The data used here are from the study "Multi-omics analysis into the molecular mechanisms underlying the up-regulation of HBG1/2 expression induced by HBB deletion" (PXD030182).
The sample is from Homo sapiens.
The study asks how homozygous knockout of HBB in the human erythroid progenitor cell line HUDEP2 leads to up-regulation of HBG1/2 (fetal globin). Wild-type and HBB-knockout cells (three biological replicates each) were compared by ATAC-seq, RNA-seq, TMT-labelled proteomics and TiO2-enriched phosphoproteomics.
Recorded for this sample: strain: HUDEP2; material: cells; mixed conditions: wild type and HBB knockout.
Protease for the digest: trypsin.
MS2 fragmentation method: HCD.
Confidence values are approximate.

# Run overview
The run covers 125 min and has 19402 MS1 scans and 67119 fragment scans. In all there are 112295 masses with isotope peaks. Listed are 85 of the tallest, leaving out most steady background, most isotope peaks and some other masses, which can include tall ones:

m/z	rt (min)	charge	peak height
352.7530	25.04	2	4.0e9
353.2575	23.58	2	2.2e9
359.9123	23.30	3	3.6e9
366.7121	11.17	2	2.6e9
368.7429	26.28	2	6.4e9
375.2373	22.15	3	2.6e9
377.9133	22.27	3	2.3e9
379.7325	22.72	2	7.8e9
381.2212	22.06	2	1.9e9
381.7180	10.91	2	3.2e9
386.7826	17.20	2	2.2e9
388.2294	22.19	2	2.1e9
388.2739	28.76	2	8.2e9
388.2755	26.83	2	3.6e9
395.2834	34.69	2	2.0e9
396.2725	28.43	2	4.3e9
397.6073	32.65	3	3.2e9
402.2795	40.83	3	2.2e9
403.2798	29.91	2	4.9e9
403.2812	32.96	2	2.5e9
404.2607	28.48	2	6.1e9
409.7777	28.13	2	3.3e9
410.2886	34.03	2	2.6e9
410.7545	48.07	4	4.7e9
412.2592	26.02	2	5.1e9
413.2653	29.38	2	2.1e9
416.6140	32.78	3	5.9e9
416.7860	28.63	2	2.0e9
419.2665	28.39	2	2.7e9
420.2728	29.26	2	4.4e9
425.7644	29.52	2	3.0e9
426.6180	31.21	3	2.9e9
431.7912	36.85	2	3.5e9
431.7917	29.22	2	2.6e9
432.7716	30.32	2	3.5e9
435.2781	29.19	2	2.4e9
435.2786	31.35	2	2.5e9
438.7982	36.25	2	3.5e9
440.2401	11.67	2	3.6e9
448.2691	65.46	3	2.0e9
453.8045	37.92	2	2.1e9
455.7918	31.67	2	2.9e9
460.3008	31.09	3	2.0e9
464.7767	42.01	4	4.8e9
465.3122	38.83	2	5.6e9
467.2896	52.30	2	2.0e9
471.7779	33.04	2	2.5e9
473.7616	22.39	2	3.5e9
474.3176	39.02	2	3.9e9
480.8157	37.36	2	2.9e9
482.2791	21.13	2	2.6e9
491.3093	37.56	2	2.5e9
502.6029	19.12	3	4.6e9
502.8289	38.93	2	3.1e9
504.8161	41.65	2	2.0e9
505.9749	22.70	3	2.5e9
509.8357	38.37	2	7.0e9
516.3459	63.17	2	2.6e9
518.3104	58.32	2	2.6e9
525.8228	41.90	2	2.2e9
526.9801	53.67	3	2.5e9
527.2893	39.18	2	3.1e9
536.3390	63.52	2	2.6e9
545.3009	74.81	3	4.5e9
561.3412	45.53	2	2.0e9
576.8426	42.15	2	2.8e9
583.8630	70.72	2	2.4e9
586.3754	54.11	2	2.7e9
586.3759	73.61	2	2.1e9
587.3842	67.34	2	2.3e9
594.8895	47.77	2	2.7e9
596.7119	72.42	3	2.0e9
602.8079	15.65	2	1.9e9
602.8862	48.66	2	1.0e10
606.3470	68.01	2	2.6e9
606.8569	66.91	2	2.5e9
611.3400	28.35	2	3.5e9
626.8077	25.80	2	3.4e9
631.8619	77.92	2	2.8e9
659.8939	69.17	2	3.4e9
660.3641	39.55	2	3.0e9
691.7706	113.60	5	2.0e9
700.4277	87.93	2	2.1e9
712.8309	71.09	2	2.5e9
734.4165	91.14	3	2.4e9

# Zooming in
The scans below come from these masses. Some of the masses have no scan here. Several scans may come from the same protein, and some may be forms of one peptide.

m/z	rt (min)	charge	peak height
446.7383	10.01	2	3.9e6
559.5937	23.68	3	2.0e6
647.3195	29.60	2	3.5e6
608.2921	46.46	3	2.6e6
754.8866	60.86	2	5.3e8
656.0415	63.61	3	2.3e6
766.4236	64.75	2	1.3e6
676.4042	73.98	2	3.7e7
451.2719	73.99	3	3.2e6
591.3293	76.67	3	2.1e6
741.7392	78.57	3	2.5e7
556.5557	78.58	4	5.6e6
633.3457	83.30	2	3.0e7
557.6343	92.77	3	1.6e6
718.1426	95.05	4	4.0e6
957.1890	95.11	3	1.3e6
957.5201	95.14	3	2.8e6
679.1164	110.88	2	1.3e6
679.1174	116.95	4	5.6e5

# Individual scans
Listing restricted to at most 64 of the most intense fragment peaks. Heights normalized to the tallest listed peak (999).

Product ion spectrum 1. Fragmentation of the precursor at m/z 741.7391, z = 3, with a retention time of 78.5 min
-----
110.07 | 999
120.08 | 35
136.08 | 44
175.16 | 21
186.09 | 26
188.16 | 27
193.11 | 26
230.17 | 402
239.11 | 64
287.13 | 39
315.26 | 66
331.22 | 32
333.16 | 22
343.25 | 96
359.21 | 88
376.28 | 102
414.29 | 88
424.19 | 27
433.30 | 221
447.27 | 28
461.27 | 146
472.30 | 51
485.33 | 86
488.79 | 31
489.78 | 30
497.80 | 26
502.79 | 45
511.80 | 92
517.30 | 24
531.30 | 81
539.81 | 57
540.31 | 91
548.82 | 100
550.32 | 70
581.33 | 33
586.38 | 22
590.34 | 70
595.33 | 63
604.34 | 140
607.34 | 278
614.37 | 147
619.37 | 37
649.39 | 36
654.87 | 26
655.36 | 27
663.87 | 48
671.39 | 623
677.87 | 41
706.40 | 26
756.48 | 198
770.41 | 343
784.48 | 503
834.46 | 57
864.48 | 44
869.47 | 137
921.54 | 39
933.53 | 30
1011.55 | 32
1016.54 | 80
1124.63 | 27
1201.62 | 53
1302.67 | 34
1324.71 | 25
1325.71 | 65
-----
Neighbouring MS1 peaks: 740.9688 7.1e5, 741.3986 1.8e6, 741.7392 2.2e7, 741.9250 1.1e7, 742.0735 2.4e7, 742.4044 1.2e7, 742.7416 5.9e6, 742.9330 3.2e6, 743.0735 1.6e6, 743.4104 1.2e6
Assignment: [+229.1629]-IAAEGIHTGQFVYC[+71.0371]GK[+229.1629]
Match confidence: fairly confident
Protein: Large ribosomal subunit protein uL2 (RPL8, P62917)
Fragment assignments:
y1 376.28
y2 433.30
y3 607.34
y4 770.41
y5 869.47
y6 1016.54
y8 1201.62
y9 1302.67
b1 343.25
b2 414.29
b3 485.33
b4 614.37
b5 671.39
b6 784.48
b7 921.54
b7 2+ 461.27
b8 2+ 511.80
b9 2+ 540.31
b10 2+ 604.34
b11 2+ 677.87
b8-H2O 2+ 502.79
b9-H2O 2+ 531.30
b10-H2O 2+ 595.33
a1 315.26
a4 586.38
a6 756.48
int GQ 186.09
int HT 239.11
int TGQ 287.13
int GQF 333.16
int HTGQ 424.19
immonium H 110.07
immonium F 120.08
immonium Y 136.08
whole tag 230.17

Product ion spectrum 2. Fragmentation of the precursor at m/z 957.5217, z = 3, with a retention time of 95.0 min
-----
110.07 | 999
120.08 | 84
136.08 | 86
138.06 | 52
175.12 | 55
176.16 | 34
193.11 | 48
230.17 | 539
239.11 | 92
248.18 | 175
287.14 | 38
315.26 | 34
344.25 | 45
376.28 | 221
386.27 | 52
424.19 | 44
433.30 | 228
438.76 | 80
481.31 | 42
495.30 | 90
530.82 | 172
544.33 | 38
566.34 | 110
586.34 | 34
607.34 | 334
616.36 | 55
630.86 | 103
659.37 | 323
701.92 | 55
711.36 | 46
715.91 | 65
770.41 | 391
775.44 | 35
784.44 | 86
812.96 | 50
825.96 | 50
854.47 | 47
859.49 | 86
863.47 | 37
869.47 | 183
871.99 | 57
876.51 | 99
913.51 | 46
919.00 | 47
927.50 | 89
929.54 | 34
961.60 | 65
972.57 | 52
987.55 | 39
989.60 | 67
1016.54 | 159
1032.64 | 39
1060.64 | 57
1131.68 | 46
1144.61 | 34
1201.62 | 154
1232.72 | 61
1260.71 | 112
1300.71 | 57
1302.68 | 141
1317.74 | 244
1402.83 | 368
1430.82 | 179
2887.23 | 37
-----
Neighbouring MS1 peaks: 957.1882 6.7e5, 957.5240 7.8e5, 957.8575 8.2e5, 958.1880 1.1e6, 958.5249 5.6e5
Assignment: [+229.1629]-RTELFIAAEGIHTGQFVYC[+71.0371]GK[+229.1629] at M+1
Match confidence: fairly confident
Protein: Large ribosomal subunit protein uL2 (RPL8, P62917)
Fragment assignments:
y1 376.28
y2 433.30
y3 607.34
y4 770.41
y5 869.47
y6 1016.54
y7 1144.61
y8 1201.62
y9 1302.68
b1 386.27
b3 616.36
b5 876.51
b5 2+ 438.76
b6 989.60
b6 2+ 495.30
b7 1060.64
b7 2+ 530.82
b8 1131.68
b8 2+ 566.34
b9 1260.71
b9 2+ 630.86
b10 1317.74
b10 2+ 659.37
b11 1430.82
b11 2+ 715.91
b12 2+ 784.44
b14 2+ 863.47
b15 2+ 927.50
y10-H2O 2+ 711.36
b5-NH3 859.49
b6-NH3 972.57
b10-NH3 1300.71
b12-H2O 2+ 775.44
b13-H2O 2+ 825.96
b14-H2O 2+ 854.47
b15-NH3 2+ 919.00
a6 961.60
a7 1032.64
a9 1232.72
a11 1402.83
int HT 239.11
int TGQ 287.14
int HTGQ 424.19
immonium H 110.07
immonium F 120.08
immonium Y 136.08
whole tag 230.17

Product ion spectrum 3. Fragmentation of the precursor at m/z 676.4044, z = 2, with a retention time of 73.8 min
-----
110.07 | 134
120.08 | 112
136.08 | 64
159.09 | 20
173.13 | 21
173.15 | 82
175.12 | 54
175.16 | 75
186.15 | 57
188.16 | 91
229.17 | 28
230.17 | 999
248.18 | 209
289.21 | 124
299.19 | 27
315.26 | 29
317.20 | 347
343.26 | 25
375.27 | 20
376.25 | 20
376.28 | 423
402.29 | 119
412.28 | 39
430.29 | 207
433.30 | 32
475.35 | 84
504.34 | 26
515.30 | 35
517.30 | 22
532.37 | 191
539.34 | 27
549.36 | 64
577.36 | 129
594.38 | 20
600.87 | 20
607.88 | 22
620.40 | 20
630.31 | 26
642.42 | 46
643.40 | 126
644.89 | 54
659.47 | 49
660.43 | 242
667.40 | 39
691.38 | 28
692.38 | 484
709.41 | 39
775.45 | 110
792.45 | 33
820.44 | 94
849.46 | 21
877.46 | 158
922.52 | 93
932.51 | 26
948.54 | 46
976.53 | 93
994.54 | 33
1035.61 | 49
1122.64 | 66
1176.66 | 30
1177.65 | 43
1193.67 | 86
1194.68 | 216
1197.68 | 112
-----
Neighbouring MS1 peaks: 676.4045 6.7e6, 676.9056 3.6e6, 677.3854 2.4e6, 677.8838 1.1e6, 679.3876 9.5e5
Assignment: [TMT6plex]-SLFDQGVK[TMT6plex]
Match confidence: confident
Protein: GA-binding protein alpha chain (GABPA, Q06546)
Fragment assignments:
y1 376.28
y2 475.35
y3 532.37
y4 660.43
y5 775.45
y6 922.52
y7 1035.61
b1 317.20
b2 430.29
b3 577.36
b4 692.38
b5 820.44
b6 877.46
b7 976.53
y4-H2O 642.42
y4-NH3 643.40
b2-H2O 412.28
a1 289.21
a2 402.29
a3 549.36
a5 792.45
a7 948.54
prec-H2O 2+ 667.40
immonium F 120.08
whole tag 230.17

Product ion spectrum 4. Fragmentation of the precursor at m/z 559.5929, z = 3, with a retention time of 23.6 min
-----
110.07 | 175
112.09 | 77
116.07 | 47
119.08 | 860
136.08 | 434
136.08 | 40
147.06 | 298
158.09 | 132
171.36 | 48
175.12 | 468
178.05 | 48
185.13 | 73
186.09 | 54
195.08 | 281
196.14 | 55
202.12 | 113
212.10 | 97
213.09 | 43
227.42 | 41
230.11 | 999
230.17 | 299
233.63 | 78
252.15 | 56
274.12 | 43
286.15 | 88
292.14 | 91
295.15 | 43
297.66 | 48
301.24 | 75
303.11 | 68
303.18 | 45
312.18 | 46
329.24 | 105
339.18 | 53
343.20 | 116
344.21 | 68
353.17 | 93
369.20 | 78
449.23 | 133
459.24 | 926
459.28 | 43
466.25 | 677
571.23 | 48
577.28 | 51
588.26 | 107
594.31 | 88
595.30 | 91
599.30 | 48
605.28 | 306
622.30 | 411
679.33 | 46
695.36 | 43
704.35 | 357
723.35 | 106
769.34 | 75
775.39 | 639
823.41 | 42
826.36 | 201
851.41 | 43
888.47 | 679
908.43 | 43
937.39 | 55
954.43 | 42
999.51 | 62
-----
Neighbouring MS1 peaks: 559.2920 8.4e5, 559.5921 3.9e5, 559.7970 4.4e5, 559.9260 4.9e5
Assignment: [+229.1629]-NDYTQGC[+71.0371]EPGHR
Match confidence: fairly confident
Protein: Dual specificity protein kinase CLK1 (CLK1, P49759)
Fragment assignments:
y1 175.12
y2 312.18
y3 369.20
y4 466.25
y4 2+ 233.63
y5 595.30
y6 769.34
y7 826.36
y8 954.43
b1 344.21
b2 459.24
b3 622.30
b4 723.35
b5 851.41
b6 908.43
y1-NH3 158.09
y2-NH3 295.15
y4-NH3 449.23
y5-H2O 577.28
y8-NH3 937.39
b3-NH3 605.28
a3 594.31
a4 695.36
a5 823.41
int QG 186.09
int TQ-CO 202.12
int TQ-H2O 212.10
int TQ 230.11
int PGH 292.14
immonium H 110.07
immonium R-NH3 112.09
immonium Y 136.08
whole tag 230.17

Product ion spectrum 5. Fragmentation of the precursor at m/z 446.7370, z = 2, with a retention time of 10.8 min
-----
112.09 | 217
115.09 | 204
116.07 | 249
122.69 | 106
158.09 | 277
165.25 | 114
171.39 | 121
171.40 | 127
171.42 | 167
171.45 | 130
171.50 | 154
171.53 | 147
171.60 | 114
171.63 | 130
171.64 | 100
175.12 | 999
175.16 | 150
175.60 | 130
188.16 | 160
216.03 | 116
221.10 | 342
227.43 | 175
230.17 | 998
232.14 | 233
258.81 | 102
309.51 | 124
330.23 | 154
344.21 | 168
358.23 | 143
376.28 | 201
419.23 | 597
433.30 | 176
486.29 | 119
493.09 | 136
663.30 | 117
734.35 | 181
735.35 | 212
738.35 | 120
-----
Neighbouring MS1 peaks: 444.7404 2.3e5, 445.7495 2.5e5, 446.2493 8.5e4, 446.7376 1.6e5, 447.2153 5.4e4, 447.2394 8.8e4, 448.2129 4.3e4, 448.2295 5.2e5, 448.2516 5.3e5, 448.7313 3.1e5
Assignment: unassigned

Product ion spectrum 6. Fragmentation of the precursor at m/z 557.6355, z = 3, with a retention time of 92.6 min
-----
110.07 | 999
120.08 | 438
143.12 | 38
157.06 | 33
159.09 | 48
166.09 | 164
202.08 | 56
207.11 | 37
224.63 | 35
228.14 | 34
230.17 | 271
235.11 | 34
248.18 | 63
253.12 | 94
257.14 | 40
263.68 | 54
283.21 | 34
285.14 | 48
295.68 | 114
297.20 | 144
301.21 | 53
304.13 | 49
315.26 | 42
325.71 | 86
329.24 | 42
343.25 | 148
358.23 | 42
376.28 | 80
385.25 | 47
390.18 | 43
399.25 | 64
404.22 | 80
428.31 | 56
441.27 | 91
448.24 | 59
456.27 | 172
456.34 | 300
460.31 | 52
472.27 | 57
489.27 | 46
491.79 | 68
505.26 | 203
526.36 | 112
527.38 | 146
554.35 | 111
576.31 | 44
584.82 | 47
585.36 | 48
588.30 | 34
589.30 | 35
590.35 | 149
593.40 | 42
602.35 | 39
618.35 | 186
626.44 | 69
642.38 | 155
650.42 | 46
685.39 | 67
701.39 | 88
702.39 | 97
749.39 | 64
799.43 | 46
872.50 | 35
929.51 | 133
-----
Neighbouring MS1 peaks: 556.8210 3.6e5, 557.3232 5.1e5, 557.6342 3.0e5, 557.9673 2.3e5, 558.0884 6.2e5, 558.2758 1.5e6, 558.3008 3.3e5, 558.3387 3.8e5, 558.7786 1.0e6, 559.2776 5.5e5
Assignment: [TMT6plex]-LLHGFNAEGIHFS
Match confidence: confident
Protein: Dimethyladenosine transferase (DIMT1, Q9UNQ2)
Fragment assignments:
y2 253.12
y3 390.18
b1 343.25
b2 456.34
b3 593.40
b3 2+ 297.20
b4 650.42
b4 2+ 325.71
b5 2+ 399.25
b6 2+ 456.27
b7 2+ 491.79
b9 2+ 584.82
y2-H2O 235.11
b9-NH3 2+ 576.31
a1 315.26
int HF-CO 257.14
int HF 285.14
immonium H 110.07
immonium F 120.08
whole tag 230.17

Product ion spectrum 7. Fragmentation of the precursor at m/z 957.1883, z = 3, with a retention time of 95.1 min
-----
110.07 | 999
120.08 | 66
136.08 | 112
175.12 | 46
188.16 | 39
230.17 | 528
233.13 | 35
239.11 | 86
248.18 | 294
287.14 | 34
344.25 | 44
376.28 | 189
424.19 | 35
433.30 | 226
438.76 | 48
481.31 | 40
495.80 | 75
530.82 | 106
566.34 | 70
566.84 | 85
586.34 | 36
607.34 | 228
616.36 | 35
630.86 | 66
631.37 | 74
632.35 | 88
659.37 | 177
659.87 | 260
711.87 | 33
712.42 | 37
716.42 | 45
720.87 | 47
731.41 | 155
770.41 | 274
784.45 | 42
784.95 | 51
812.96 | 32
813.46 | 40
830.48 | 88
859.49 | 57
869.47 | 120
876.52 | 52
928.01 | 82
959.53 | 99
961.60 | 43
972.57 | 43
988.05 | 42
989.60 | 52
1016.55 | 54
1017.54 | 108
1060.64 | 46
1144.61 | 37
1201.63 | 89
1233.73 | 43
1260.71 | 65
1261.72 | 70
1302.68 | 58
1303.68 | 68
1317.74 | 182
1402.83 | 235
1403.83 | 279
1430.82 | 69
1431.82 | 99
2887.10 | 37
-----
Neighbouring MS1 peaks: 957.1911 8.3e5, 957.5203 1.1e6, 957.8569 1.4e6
Compared with scan 1, this peptide measures about 646.35 Da heavier. Shared peaks include scan 1's y1, y2, y3, y4, y5, y6, y8 and y9. Moved by the same mass: scan 1's b1 to 989.60 (b6 here), b2 to 1060.64 (b7 here), b4 to 1260.71 (b9 here), b5 to 1317.74 (b10 here), b6 to 1430.82 (b11 here).
Assignment: [+229.1629]-RTELFIAAEGIHTGQFVYC[+71.0371]GK[+229.1629]
Match confidence: fairly confident
Protein: Large ribosomal subunit protein uL2 (RPL8, P62917)
Fragment assignments:
y1 376.28
y2 433.30
y3 607.34
y4 770.41
y5 869.47
y6 1016.55
y7 1144.61
y8 1201.63
y9 1302.68
b3 616.36
b5 876.52
b5 2+ 438.76
b6 989.60
b7 1060.64
b7 2+ 530.82
b8 2+ 566.34
b9 1260.71
b9 2+ 630.86
b10 1317.74
b10 2+ 659.37
b11 1430.82
b12 2+ 784.45
y10-NH3 2+ 711.87
b4-NH3 712.42
b5-NH3 859.49
b6-NH3 972.57
a6 961.60
a11 1402.83
int HT 239.11
int TGQ 287.14
int HTGQ 424.19
immonium H 110.07
immonium F 120.08
immonium Y 136.08
whole tag 230.17
b8 2+ isotope 566.84
b9 2+ isotope 631.37
b10 2+ isotope 659.87
b12 2+ isotope 784.95
b9 isotope 1261.72
y9 isotope 1303.68
a11 isotope 1403.83
b11 isotope 1431.82

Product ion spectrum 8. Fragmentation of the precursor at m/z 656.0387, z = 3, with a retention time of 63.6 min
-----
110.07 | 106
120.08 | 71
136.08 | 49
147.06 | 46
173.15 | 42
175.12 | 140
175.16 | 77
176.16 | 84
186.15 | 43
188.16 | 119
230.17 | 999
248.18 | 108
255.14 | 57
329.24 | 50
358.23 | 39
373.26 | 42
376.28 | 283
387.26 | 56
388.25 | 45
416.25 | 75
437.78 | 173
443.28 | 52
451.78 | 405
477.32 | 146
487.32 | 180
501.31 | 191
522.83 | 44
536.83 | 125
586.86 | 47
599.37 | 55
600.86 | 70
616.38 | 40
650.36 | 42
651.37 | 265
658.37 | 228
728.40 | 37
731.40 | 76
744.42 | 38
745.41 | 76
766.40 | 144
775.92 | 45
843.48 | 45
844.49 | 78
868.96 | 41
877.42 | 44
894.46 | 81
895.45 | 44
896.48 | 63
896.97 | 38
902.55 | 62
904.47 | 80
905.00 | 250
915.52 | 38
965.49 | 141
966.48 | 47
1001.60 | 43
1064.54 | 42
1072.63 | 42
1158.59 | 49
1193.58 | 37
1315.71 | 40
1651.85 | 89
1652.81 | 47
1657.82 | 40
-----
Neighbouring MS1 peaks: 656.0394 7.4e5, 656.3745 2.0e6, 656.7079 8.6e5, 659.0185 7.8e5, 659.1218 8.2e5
Assignment: [+229.1629]-WK[+229.1629]EVAQDC[+71.0371]TK[+229.1629]
Match confidence: fairly confident
Protein: Mitochondrial import receptor subunit TOM70 (TOMM70, O94826)
Fragment assignments:
y1 376.28
y2 477.32
y3 651.37
y4 766.40
y5 894.46
y6 965.49
b1 416.25
b2 2+ 387.26
b3 902.55
b3 2+ 451.78
b4 2+ 501.31
b5 2+ 536.83
b6 2+ 600.86
b7 2+ 658.37
a1 388.25
prec-NH3 3+ 650.36
whole tag 230.17

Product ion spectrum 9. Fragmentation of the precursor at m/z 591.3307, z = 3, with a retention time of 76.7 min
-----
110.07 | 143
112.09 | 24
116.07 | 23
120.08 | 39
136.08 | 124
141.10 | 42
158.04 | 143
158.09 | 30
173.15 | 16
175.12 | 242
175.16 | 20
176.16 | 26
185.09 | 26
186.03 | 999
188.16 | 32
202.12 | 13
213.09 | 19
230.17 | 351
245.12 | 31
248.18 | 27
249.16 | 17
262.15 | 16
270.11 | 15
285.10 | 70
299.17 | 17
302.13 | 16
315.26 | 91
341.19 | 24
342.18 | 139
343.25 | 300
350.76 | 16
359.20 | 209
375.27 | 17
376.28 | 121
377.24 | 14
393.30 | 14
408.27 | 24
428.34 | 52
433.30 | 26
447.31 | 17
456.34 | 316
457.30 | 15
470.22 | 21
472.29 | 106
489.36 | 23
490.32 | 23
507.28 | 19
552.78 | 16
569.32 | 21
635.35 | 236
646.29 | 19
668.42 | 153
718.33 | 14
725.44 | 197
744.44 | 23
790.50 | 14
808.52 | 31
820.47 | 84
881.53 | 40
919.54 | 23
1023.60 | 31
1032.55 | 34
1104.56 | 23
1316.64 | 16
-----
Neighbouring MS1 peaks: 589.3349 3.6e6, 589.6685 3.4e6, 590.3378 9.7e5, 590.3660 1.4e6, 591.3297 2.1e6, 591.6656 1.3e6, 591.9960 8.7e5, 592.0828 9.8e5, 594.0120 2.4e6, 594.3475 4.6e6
Assignment: not identified

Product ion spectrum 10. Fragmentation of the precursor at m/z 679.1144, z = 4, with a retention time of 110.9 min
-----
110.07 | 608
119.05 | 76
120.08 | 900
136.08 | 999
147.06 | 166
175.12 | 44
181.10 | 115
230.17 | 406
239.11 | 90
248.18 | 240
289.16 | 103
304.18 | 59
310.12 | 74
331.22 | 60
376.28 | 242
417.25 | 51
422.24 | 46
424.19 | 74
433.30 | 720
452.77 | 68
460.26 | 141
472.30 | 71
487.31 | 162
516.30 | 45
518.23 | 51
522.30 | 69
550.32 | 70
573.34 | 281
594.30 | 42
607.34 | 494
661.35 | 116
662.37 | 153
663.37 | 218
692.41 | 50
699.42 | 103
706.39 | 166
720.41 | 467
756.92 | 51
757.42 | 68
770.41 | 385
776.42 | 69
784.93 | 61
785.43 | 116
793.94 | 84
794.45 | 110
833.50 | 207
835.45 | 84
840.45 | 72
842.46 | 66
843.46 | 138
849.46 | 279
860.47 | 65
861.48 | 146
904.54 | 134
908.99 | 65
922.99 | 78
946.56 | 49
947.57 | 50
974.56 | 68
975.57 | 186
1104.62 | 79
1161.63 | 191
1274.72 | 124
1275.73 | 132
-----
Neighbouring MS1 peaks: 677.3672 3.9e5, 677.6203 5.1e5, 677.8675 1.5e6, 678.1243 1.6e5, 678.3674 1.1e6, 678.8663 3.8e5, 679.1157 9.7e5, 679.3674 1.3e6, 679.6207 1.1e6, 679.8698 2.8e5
Compared with scan 7, this peptide measures about 156.11 Da lighter. The peaks in common include that scan's y1, y2, y3 and y4. Moved by the same mass: scan 7's b5 to 720.41 (b4 here), b6 to 833.50 (b5 here), b7 to 904.54 (b6 here), b9 to 1104.62 (b8 here), b10 to 1161.63 (b9 here).
Assignment: [+229.1629]-TELFIAAEGIHTGQFVYC[+71.0371]GK[+229.1629]
Match confidence: fairly confident
Protein: Large ribosomal subunit protein uL2 (RPL8, P62917)
Fragment assignments:
y1 376.28
y2 433.30
y3 607.34
y3 2+ 304.18
y4 770.41
b1 331.22
b2 460.26
b3 573.34
b4 720.41
b5 833.50
b6 904.54
b7 975.57
b8 1104.62
b9 1161.63
b10 1274.72
b11 2+ 706.39
b12 2+ 756.92
b13 2+ 785.43
b14 2+ 849.46
b15 2+ 922.99
b13-H2O 2+ 776.42
b14-H2O 2+ 840.45
int HT 239.11
int HTGQ 424.19
immonium H 110.07
immonium F 120.08
immonium Y 136.08
whole tag 230.17
b12 2+ isotope 757.42
b10 isotope 1275.73

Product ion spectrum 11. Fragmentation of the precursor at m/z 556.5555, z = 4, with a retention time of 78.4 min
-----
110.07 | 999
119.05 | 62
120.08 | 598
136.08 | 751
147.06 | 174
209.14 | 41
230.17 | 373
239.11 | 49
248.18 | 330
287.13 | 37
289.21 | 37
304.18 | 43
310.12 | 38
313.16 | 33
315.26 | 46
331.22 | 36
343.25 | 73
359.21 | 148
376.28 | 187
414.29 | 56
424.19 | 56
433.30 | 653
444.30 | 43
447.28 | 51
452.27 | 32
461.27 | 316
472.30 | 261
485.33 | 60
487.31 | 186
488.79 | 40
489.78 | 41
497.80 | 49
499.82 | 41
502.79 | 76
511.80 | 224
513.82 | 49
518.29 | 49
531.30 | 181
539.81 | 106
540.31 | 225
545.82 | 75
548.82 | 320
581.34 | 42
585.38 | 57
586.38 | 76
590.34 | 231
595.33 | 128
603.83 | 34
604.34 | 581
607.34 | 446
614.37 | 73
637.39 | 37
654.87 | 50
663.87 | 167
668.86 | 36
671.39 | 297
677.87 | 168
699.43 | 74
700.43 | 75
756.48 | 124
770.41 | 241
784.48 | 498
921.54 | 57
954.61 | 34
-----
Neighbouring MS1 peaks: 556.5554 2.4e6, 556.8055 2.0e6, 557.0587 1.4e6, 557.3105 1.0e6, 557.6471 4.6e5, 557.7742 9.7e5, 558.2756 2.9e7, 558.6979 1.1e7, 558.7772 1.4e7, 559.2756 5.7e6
Same neutral mass as scan 1, in a different charge state and at about the same time. Recurring here: that scan's b8 2+, b9 2+, b10 2+, b11 2+, y1, y2, y3 and y4.
Assignment: [+229.1629]-IAAEGIHTGQFVYC[+71.0371]GK[+229.1629]
Match confidence: fairly confident
Protein: Large ribosomal subunit protein uL2 (RPL8, P62917)
Fragment assignments:
y1 376.28
y2 433.30
y3 607.34
y3 2+ 304.18
y4 770.41
b1 343.25
b2 414.29
b3 485.33
b4 614.37
b5 671.39
b6 784.48
b7 921.54
b7 2+ 461.27
b8 2+ 511.80
b9 2+ 540.31
b10 2+ 604.34
b11 2+ 677.87
b7-H2O 2+ 452.27
b8-H2O 2+ 502.79
b9-H2O 2+ 531.30
b10-H2O 2+ 595.33
b11-H2O 2+ 668.86
a1 315.26
a6 756.48
int HT 239.11
int TGQ 287.13
int HTGQ 424.19
immonium H 110.07
immonium F 120.08
immonium Y 136.08
whole tag 230.17

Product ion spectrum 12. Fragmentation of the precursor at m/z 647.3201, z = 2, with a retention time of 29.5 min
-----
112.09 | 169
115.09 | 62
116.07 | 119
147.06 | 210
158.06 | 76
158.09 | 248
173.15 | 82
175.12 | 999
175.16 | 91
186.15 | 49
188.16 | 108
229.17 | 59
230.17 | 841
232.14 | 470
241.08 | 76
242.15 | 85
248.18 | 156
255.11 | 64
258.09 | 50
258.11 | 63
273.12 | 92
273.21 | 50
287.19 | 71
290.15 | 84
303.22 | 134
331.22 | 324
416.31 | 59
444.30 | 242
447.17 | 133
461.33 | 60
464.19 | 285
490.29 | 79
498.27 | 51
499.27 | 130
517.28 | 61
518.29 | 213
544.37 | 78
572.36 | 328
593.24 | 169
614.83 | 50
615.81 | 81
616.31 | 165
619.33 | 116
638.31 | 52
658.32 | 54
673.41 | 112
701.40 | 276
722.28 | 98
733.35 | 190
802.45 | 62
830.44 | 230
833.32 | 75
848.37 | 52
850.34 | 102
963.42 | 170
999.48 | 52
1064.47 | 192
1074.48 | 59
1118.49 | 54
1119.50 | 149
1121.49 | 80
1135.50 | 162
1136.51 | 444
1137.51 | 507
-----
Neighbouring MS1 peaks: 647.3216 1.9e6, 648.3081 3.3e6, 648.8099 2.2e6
Assignment: [+229.1629]-TLQEEC[+71.0371]DR
Match confidence: fairly confident
Protein: Mediator of RNA polymerase II transcription subunit 22 (MED22, Q15528)
Fragment assignments:
y1 175.12
y2 290.15
y3 464.19
y4 593.24
y5 722.28
y6 850.34
y7 963.42
b1 331.22
b2 444.30
b3 572.36
b4 701.40
b5 830.44
y1-NH3 158.09
y2-NH3 273.12
y3-NH3 447.17
y6-NH3 833.32
a1 303.22
a2 416.31
a3 544.37
a4 673.41
a5 802.45
prec-H2O 2+ 638.31
int LQ 242.15
int QE 258.11
immonium R-NH3 112.09
whole tag 230.17

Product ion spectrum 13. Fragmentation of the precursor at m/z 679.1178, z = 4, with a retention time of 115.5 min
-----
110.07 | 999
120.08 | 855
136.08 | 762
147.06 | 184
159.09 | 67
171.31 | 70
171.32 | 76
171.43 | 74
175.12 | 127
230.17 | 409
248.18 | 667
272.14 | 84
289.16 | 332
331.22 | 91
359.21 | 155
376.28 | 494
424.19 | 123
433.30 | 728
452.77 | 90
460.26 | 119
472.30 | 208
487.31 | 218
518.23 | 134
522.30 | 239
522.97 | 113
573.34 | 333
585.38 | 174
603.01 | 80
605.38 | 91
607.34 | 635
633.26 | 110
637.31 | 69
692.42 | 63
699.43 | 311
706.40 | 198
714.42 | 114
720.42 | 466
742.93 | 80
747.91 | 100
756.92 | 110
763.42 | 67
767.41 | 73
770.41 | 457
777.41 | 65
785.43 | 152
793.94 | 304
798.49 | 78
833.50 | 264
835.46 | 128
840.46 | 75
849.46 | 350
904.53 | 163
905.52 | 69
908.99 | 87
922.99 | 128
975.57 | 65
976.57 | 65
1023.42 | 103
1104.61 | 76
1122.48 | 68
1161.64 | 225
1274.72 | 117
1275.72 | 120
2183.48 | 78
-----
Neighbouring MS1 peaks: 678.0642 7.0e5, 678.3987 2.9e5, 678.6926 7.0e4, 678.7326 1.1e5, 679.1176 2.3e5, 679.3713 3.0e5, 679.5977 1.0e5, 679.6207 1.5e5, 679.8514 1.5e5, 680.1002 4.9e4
Same precursor as scan 10, but 5 min later. Recurring here: that scan's b12 2+, b13 2+, b14 2+, b15 2+, y1, y2, y3 and y4.
Assignment: [+229.1629]-TELFIAAEGIHTGQFVYC[+71.0371]GK[+229.1629]
Match confidence: fairly confident
Protein: Large ribosomal subunit protein uL2 (RPL8, P62917)
Fragment assignments:
y1 376.28
y2 433.30
y3 607.34
y4 770.41
b1 331.22
b2 460.26
b3 573.34
b4 720.42
b5 833.50
b6 904.53
b7 975.57
b8 1104.61
b9 1161.64
b10 1274.72
b11 2+ 706.40
b12 2+ 756.92
b13 2+ 785.43
b14 2+ 849.46
b15 2+ 922.99
b12-H2O 2+ 747.91
b14-H2O 2+ 840.46
a4 692.42
int HTGQ 424.19
immonium H 110.07
immonium F 120.08
immonium Y 136.08
whole tag 230.17
b7 isotope 976.57
b10 isotope 1275.72

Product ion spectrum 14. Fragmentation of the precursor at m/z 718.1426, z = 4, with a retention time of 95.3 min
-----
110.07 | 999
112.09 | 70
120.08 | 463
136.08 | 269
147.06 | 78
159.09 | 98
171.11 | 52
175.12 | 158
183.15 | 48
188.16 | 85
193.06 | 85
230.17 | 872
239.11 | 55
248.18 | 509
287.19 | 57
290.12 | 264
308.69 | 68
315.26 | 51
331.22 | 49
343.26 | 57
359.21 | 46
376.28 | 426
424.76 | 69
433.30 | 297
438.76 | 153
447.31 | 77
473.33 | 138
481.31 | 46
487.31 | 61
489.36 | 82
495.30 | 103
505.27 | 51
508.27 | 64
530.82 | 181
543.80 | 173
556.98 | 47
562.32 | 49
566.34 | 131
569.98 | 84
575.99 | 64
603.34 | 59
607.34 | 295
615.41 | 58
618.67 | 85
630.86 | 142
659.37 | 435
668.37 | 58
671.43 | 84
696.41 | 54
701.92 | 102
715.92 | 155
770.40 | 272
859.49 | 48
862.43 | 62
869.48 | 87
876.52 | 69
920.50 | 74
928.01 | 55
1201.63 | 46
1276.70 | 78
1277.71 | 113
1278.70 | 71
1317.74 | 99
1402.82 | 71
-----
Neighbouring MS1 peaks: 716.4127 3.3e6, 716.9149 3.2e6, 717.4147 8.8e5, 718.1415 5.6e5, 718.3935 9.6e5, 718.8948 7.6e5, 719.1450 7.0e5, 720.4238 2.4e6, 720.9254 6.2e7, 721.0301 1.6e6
The same neutral mass as scan 7, in a different charge state and at about the same time. Recurring here: scan 7's b10, b10 2+, y1, y2, y3, y4, y5 and y8.
Assignment: [+229.1629]-RTELFIAAEGIHTGQFVYC[+71.0371]GK[+229.1629]
Match confidence: fairly confident
Protein: Large ribosomal subunit protein uL2 (RPL8, P62917)
Fragment assignments:
y1 376.28
y2 433.30
y3 607.34
y4 770.40
y5 869.48
y8 1201.63
b3 2+ 308.69
b5 876.52
b5 2+ 438.76
b6 2+ 495.30
b7 2+ 530.82
b8 2+ 566.34
b9 2+ 630.86
b10 1317.74
b10 2+ 659.37
b11 2+ 715.92
b13 3+ 556.98
b14 3+ 575.99
b15 3+ 618.67
b5-NH3 859.49
int GI 171.11
int HT 239.11
immonium H 110.07
immonium R-NH3 112.09
immonium F 120.08
immonium Y 136.08
whole tag 230.17

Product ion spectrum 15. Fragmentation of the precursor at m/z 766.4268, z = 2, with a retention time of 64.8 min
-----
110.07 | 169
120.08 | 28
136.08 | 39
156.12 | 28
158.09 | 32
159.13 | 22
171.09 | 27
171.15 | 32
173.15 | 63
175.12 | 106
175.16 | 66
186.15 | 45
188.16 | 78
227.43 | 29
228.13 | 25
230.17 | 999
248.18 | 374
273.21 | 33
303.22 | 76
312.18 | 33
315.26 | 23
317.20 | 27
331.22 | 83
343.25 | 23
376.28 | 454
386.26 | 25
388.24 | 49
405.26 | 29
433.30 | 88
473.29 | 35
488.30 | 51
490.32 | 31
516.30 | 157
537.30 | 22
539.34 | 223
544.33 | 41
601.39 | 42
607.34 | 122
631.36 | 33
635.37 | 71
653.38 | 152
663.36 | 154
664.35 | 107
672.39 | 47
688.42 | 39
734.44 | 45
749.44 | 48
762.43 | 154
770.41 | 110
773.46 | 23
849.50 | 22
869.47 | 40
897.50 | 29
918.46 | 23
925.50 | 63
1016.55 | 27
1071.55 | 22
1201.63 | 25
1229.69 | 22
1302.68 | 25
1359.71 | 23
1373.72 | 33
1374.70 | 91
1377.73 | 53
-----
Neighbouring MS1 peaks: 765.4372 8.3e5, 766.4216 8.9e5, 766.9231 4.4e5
Relative to scan 11, this peptide measures about 691.35 Da lighter. Recurring here: that scan's y1, y2, y3 and y4.
Assignment: [+229.1629]-TGQFVYC[+71.0371]GK[+229.1629]
Match confidence: fairly confident
Protein: Large ribosomal subunit protein uL2 (RPL8, P62917)
Fragment assignments:
y1 376.28
y2 433.30
y3 607.34
y4 770.41
y5 869.47
y6 1016.55
y8 1201.63
b1 331.22
b2 388.24
b3 516.30
b4 663.36
b5 762.43
b6 925.50
a1 303.22
a3 488.30
a4 635.37
a5 734.44
a6 897.50
immonium F 120.08
immonium Y 136.08
whole tag 230.17

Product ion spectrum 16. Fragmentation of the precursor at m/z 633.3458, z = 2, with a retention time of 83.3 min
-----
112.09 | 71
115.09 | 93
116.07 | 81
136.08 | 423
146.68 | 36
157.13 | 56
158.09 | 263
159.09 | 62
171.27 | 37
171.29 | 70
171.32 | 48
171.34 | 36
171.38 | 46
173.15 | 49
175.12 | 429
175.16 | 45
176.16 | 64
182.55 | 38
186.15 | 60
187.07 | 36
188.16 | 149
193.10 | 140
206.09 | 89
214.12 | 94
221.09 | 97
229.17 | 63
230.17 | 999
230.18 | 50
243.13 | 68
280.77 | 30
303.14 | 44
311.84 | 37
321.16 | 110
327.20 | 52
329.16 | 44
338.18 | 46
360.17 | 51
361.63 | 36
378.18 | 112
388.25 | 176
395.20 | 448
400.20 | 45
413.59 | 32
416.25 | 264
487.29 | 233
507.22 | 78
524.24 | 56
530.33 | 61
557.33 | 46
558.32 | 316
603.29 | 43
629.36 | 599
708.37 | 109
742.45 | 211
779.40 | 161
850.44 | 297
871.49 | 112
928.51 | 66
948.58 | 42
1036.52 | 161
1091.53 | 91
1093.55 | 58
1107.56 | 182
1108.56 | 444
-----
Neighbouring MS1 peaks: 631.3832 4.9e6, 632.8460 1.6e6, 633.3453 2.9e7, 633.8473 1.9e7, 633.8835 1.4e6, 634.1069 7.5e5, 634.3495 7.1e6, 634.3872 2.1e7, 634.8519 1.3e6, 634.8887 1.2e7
Assignment: [TMT6plex]-WAAALEGYR
Match confidence: confident
Protein: GA-binding protein alpha chain (GABPA, Q06546)
Fragment assignments:
y1 175.12
y2 338.18
y3 395.20
y4 524.24
y6 708.37
y7 779.40
y8 850.44
b1 416.25
b2 487.29
b3 558.32
b4 629.36
b5 742.45
b6 871.49
b7 928.51
y1-NH3 158.09
y2-NH3 321.16
y3-NH3 378.18
y4-NH3 507.22
a1 388.25
a3 530.33
int EG 187.07
int GY-CO 193.10
int AAA 214.12
int GY 221.09
int LE 243.13
int AAAL 327.20
immonium R-NH3 112.09
immonium Y 136.08
immonium W 159.09
whole tag 230.17

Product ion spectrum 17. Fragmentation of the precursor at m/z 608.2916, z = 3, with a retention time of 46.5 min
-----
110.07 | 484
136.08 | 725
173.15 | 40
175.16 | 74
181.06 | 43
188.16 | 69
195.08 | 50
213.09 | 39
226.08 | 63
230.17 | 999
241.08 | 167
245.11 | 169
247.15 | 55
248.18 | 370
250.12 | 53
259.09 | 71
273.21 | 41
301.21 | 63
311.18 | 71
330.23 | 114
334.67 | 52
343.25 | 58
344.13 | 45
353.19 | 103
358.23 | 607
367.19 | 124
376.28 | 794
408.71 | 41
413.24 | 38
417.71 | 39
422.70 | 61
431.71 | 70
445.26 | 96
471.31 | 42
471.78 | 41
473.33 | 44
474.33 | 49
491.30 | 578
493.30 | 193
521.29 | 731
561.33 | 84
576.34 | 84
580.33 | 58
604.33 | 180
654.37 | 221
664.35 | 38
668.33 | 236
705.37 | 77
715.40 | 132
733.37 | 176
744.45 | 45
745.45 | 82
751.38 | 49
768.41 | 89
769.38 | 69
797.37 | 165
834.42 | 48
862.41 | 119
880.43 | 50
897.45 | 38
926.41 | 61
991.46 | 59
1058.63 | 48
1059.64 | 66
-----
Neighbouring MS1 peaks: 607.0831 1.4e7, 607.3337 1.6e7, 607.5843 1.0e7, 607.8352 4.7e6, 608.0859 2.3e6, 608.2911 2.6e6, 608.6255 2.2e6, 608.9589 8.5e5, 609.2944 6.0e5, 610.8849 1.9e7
Assignment: [TMT6plex]-QYM[Oxidation]EEENYDK[TMT6plex]
Match confidence: confident
Protein: Mitochondrial import receptor subunit TOM70 (TOMM70, O94826)
Fragment assignments:
y1 376.28
y2 491.30
y3 654.37
y4 768.41
y5 897.45
b1 358.23
b2 521.29
b3 668.33
b4 797.37
b5 926.41
y4-NH3 751.38
y5-NH3 880.43
b3-CH4SO 604.33
b4-CH4SO 733.37
b5-CH4SO 862.41
b6-CH4SO 991.46
a1 330.23
a2 493.30
a4 769.38
int EE-H2O 241.08
int EE 259.09
immonium Y 136.08
whole tag 230.17

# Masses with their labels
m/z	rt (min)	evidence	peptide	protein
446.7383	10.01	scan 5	not assigned	-
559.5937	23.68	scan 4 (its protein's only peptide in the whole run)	[+229.1629]-NDYTQGC[+71.0371]EPGHR	CLK1 (rests on one peptide)
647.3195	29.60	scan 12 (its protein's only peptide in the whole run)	[+229.1629]-TLQEEC[+71.0371]DR	MED22 (rests on one peptide)
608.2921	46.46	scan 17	[TMT6plex]-QYM[Oxidation]EEENYDK[TMT6plex]	TOMM70
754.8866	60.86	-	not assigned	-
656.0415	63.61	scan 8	[+229.1629]-WK[+229.1629]EVAQDC[+71.0371]TK[+229.1629]	TOMM70
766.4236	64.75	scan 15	[+229.1629]-TGQFVYC[+71.0371]GK[+229.1629]	RPL8
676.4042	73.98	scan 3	[TMT6plex]-SLFDQGVK[TMT6plex]	GABPA
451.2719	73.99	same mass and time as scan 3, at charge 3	[TMT6plex]-SLFDQGVK[TMT6plex]	GABPA
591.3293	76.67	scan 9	not assigned	-
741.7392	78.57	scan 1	[+229.1629]-IAAEGIHTGQFVYC[+71.0371]GK[+229.1629]	RPL8
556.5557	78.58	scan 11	[+229.1629]-IAAEGIHTGQFVYC[+71.0371]GK[+229.1629]	RPL8
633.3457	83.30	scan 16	[TMT6plex]-WAAALEGYR	GABPA
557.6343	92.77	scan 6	[TMT6plex]-LLHGFNAEGIHFS	DIMT1
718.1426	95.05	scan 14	[+229.1629]-RTELFIAAEGIHTGQFVYC[+71.0371]GK[+229.1629]	RPL8
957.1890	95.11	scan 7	[+229.1629]-RTELFIAAEGIHTGQFVYC[+71.0371]GK[+229.1629]	RPL8
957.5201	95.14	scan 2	[+229.1629]-RTELFIAAEGIHTGQFVYC[+71.0371]GK[+229.1629] at M+1	RPL8
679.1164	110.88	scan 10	[+229.1629]-TELFIAAEGIHTGQFVYC[+71.0371]GK[+229.1629]	RPL8
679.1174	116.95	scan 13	[+229.1629]-TELFIAAEGIHTGQFVYC[+71.0371]GK[+229.1629]	RPL8

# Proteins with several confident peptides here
- Scans 1, 2, 7, 10, 11, 13, 14 and 15: 4 peptides of Large ribosomal subunit protein uL2 (RPL8, P62917). These scans cover residues 72-92 of its 257 residues.
- Scans 3 and 16: 2 peptides of GA-binding protein alpha chain (GABPA, Q06546). These scans cover residues 80-87 and 166-174 of its 454 residues.
- Scans 8 and 17: 2 peptides of Mitochondrial import receptor subunit TOM70 (TOMM70, O94826). These scans cover residues 169-178 and 303-312 of its 608 residues.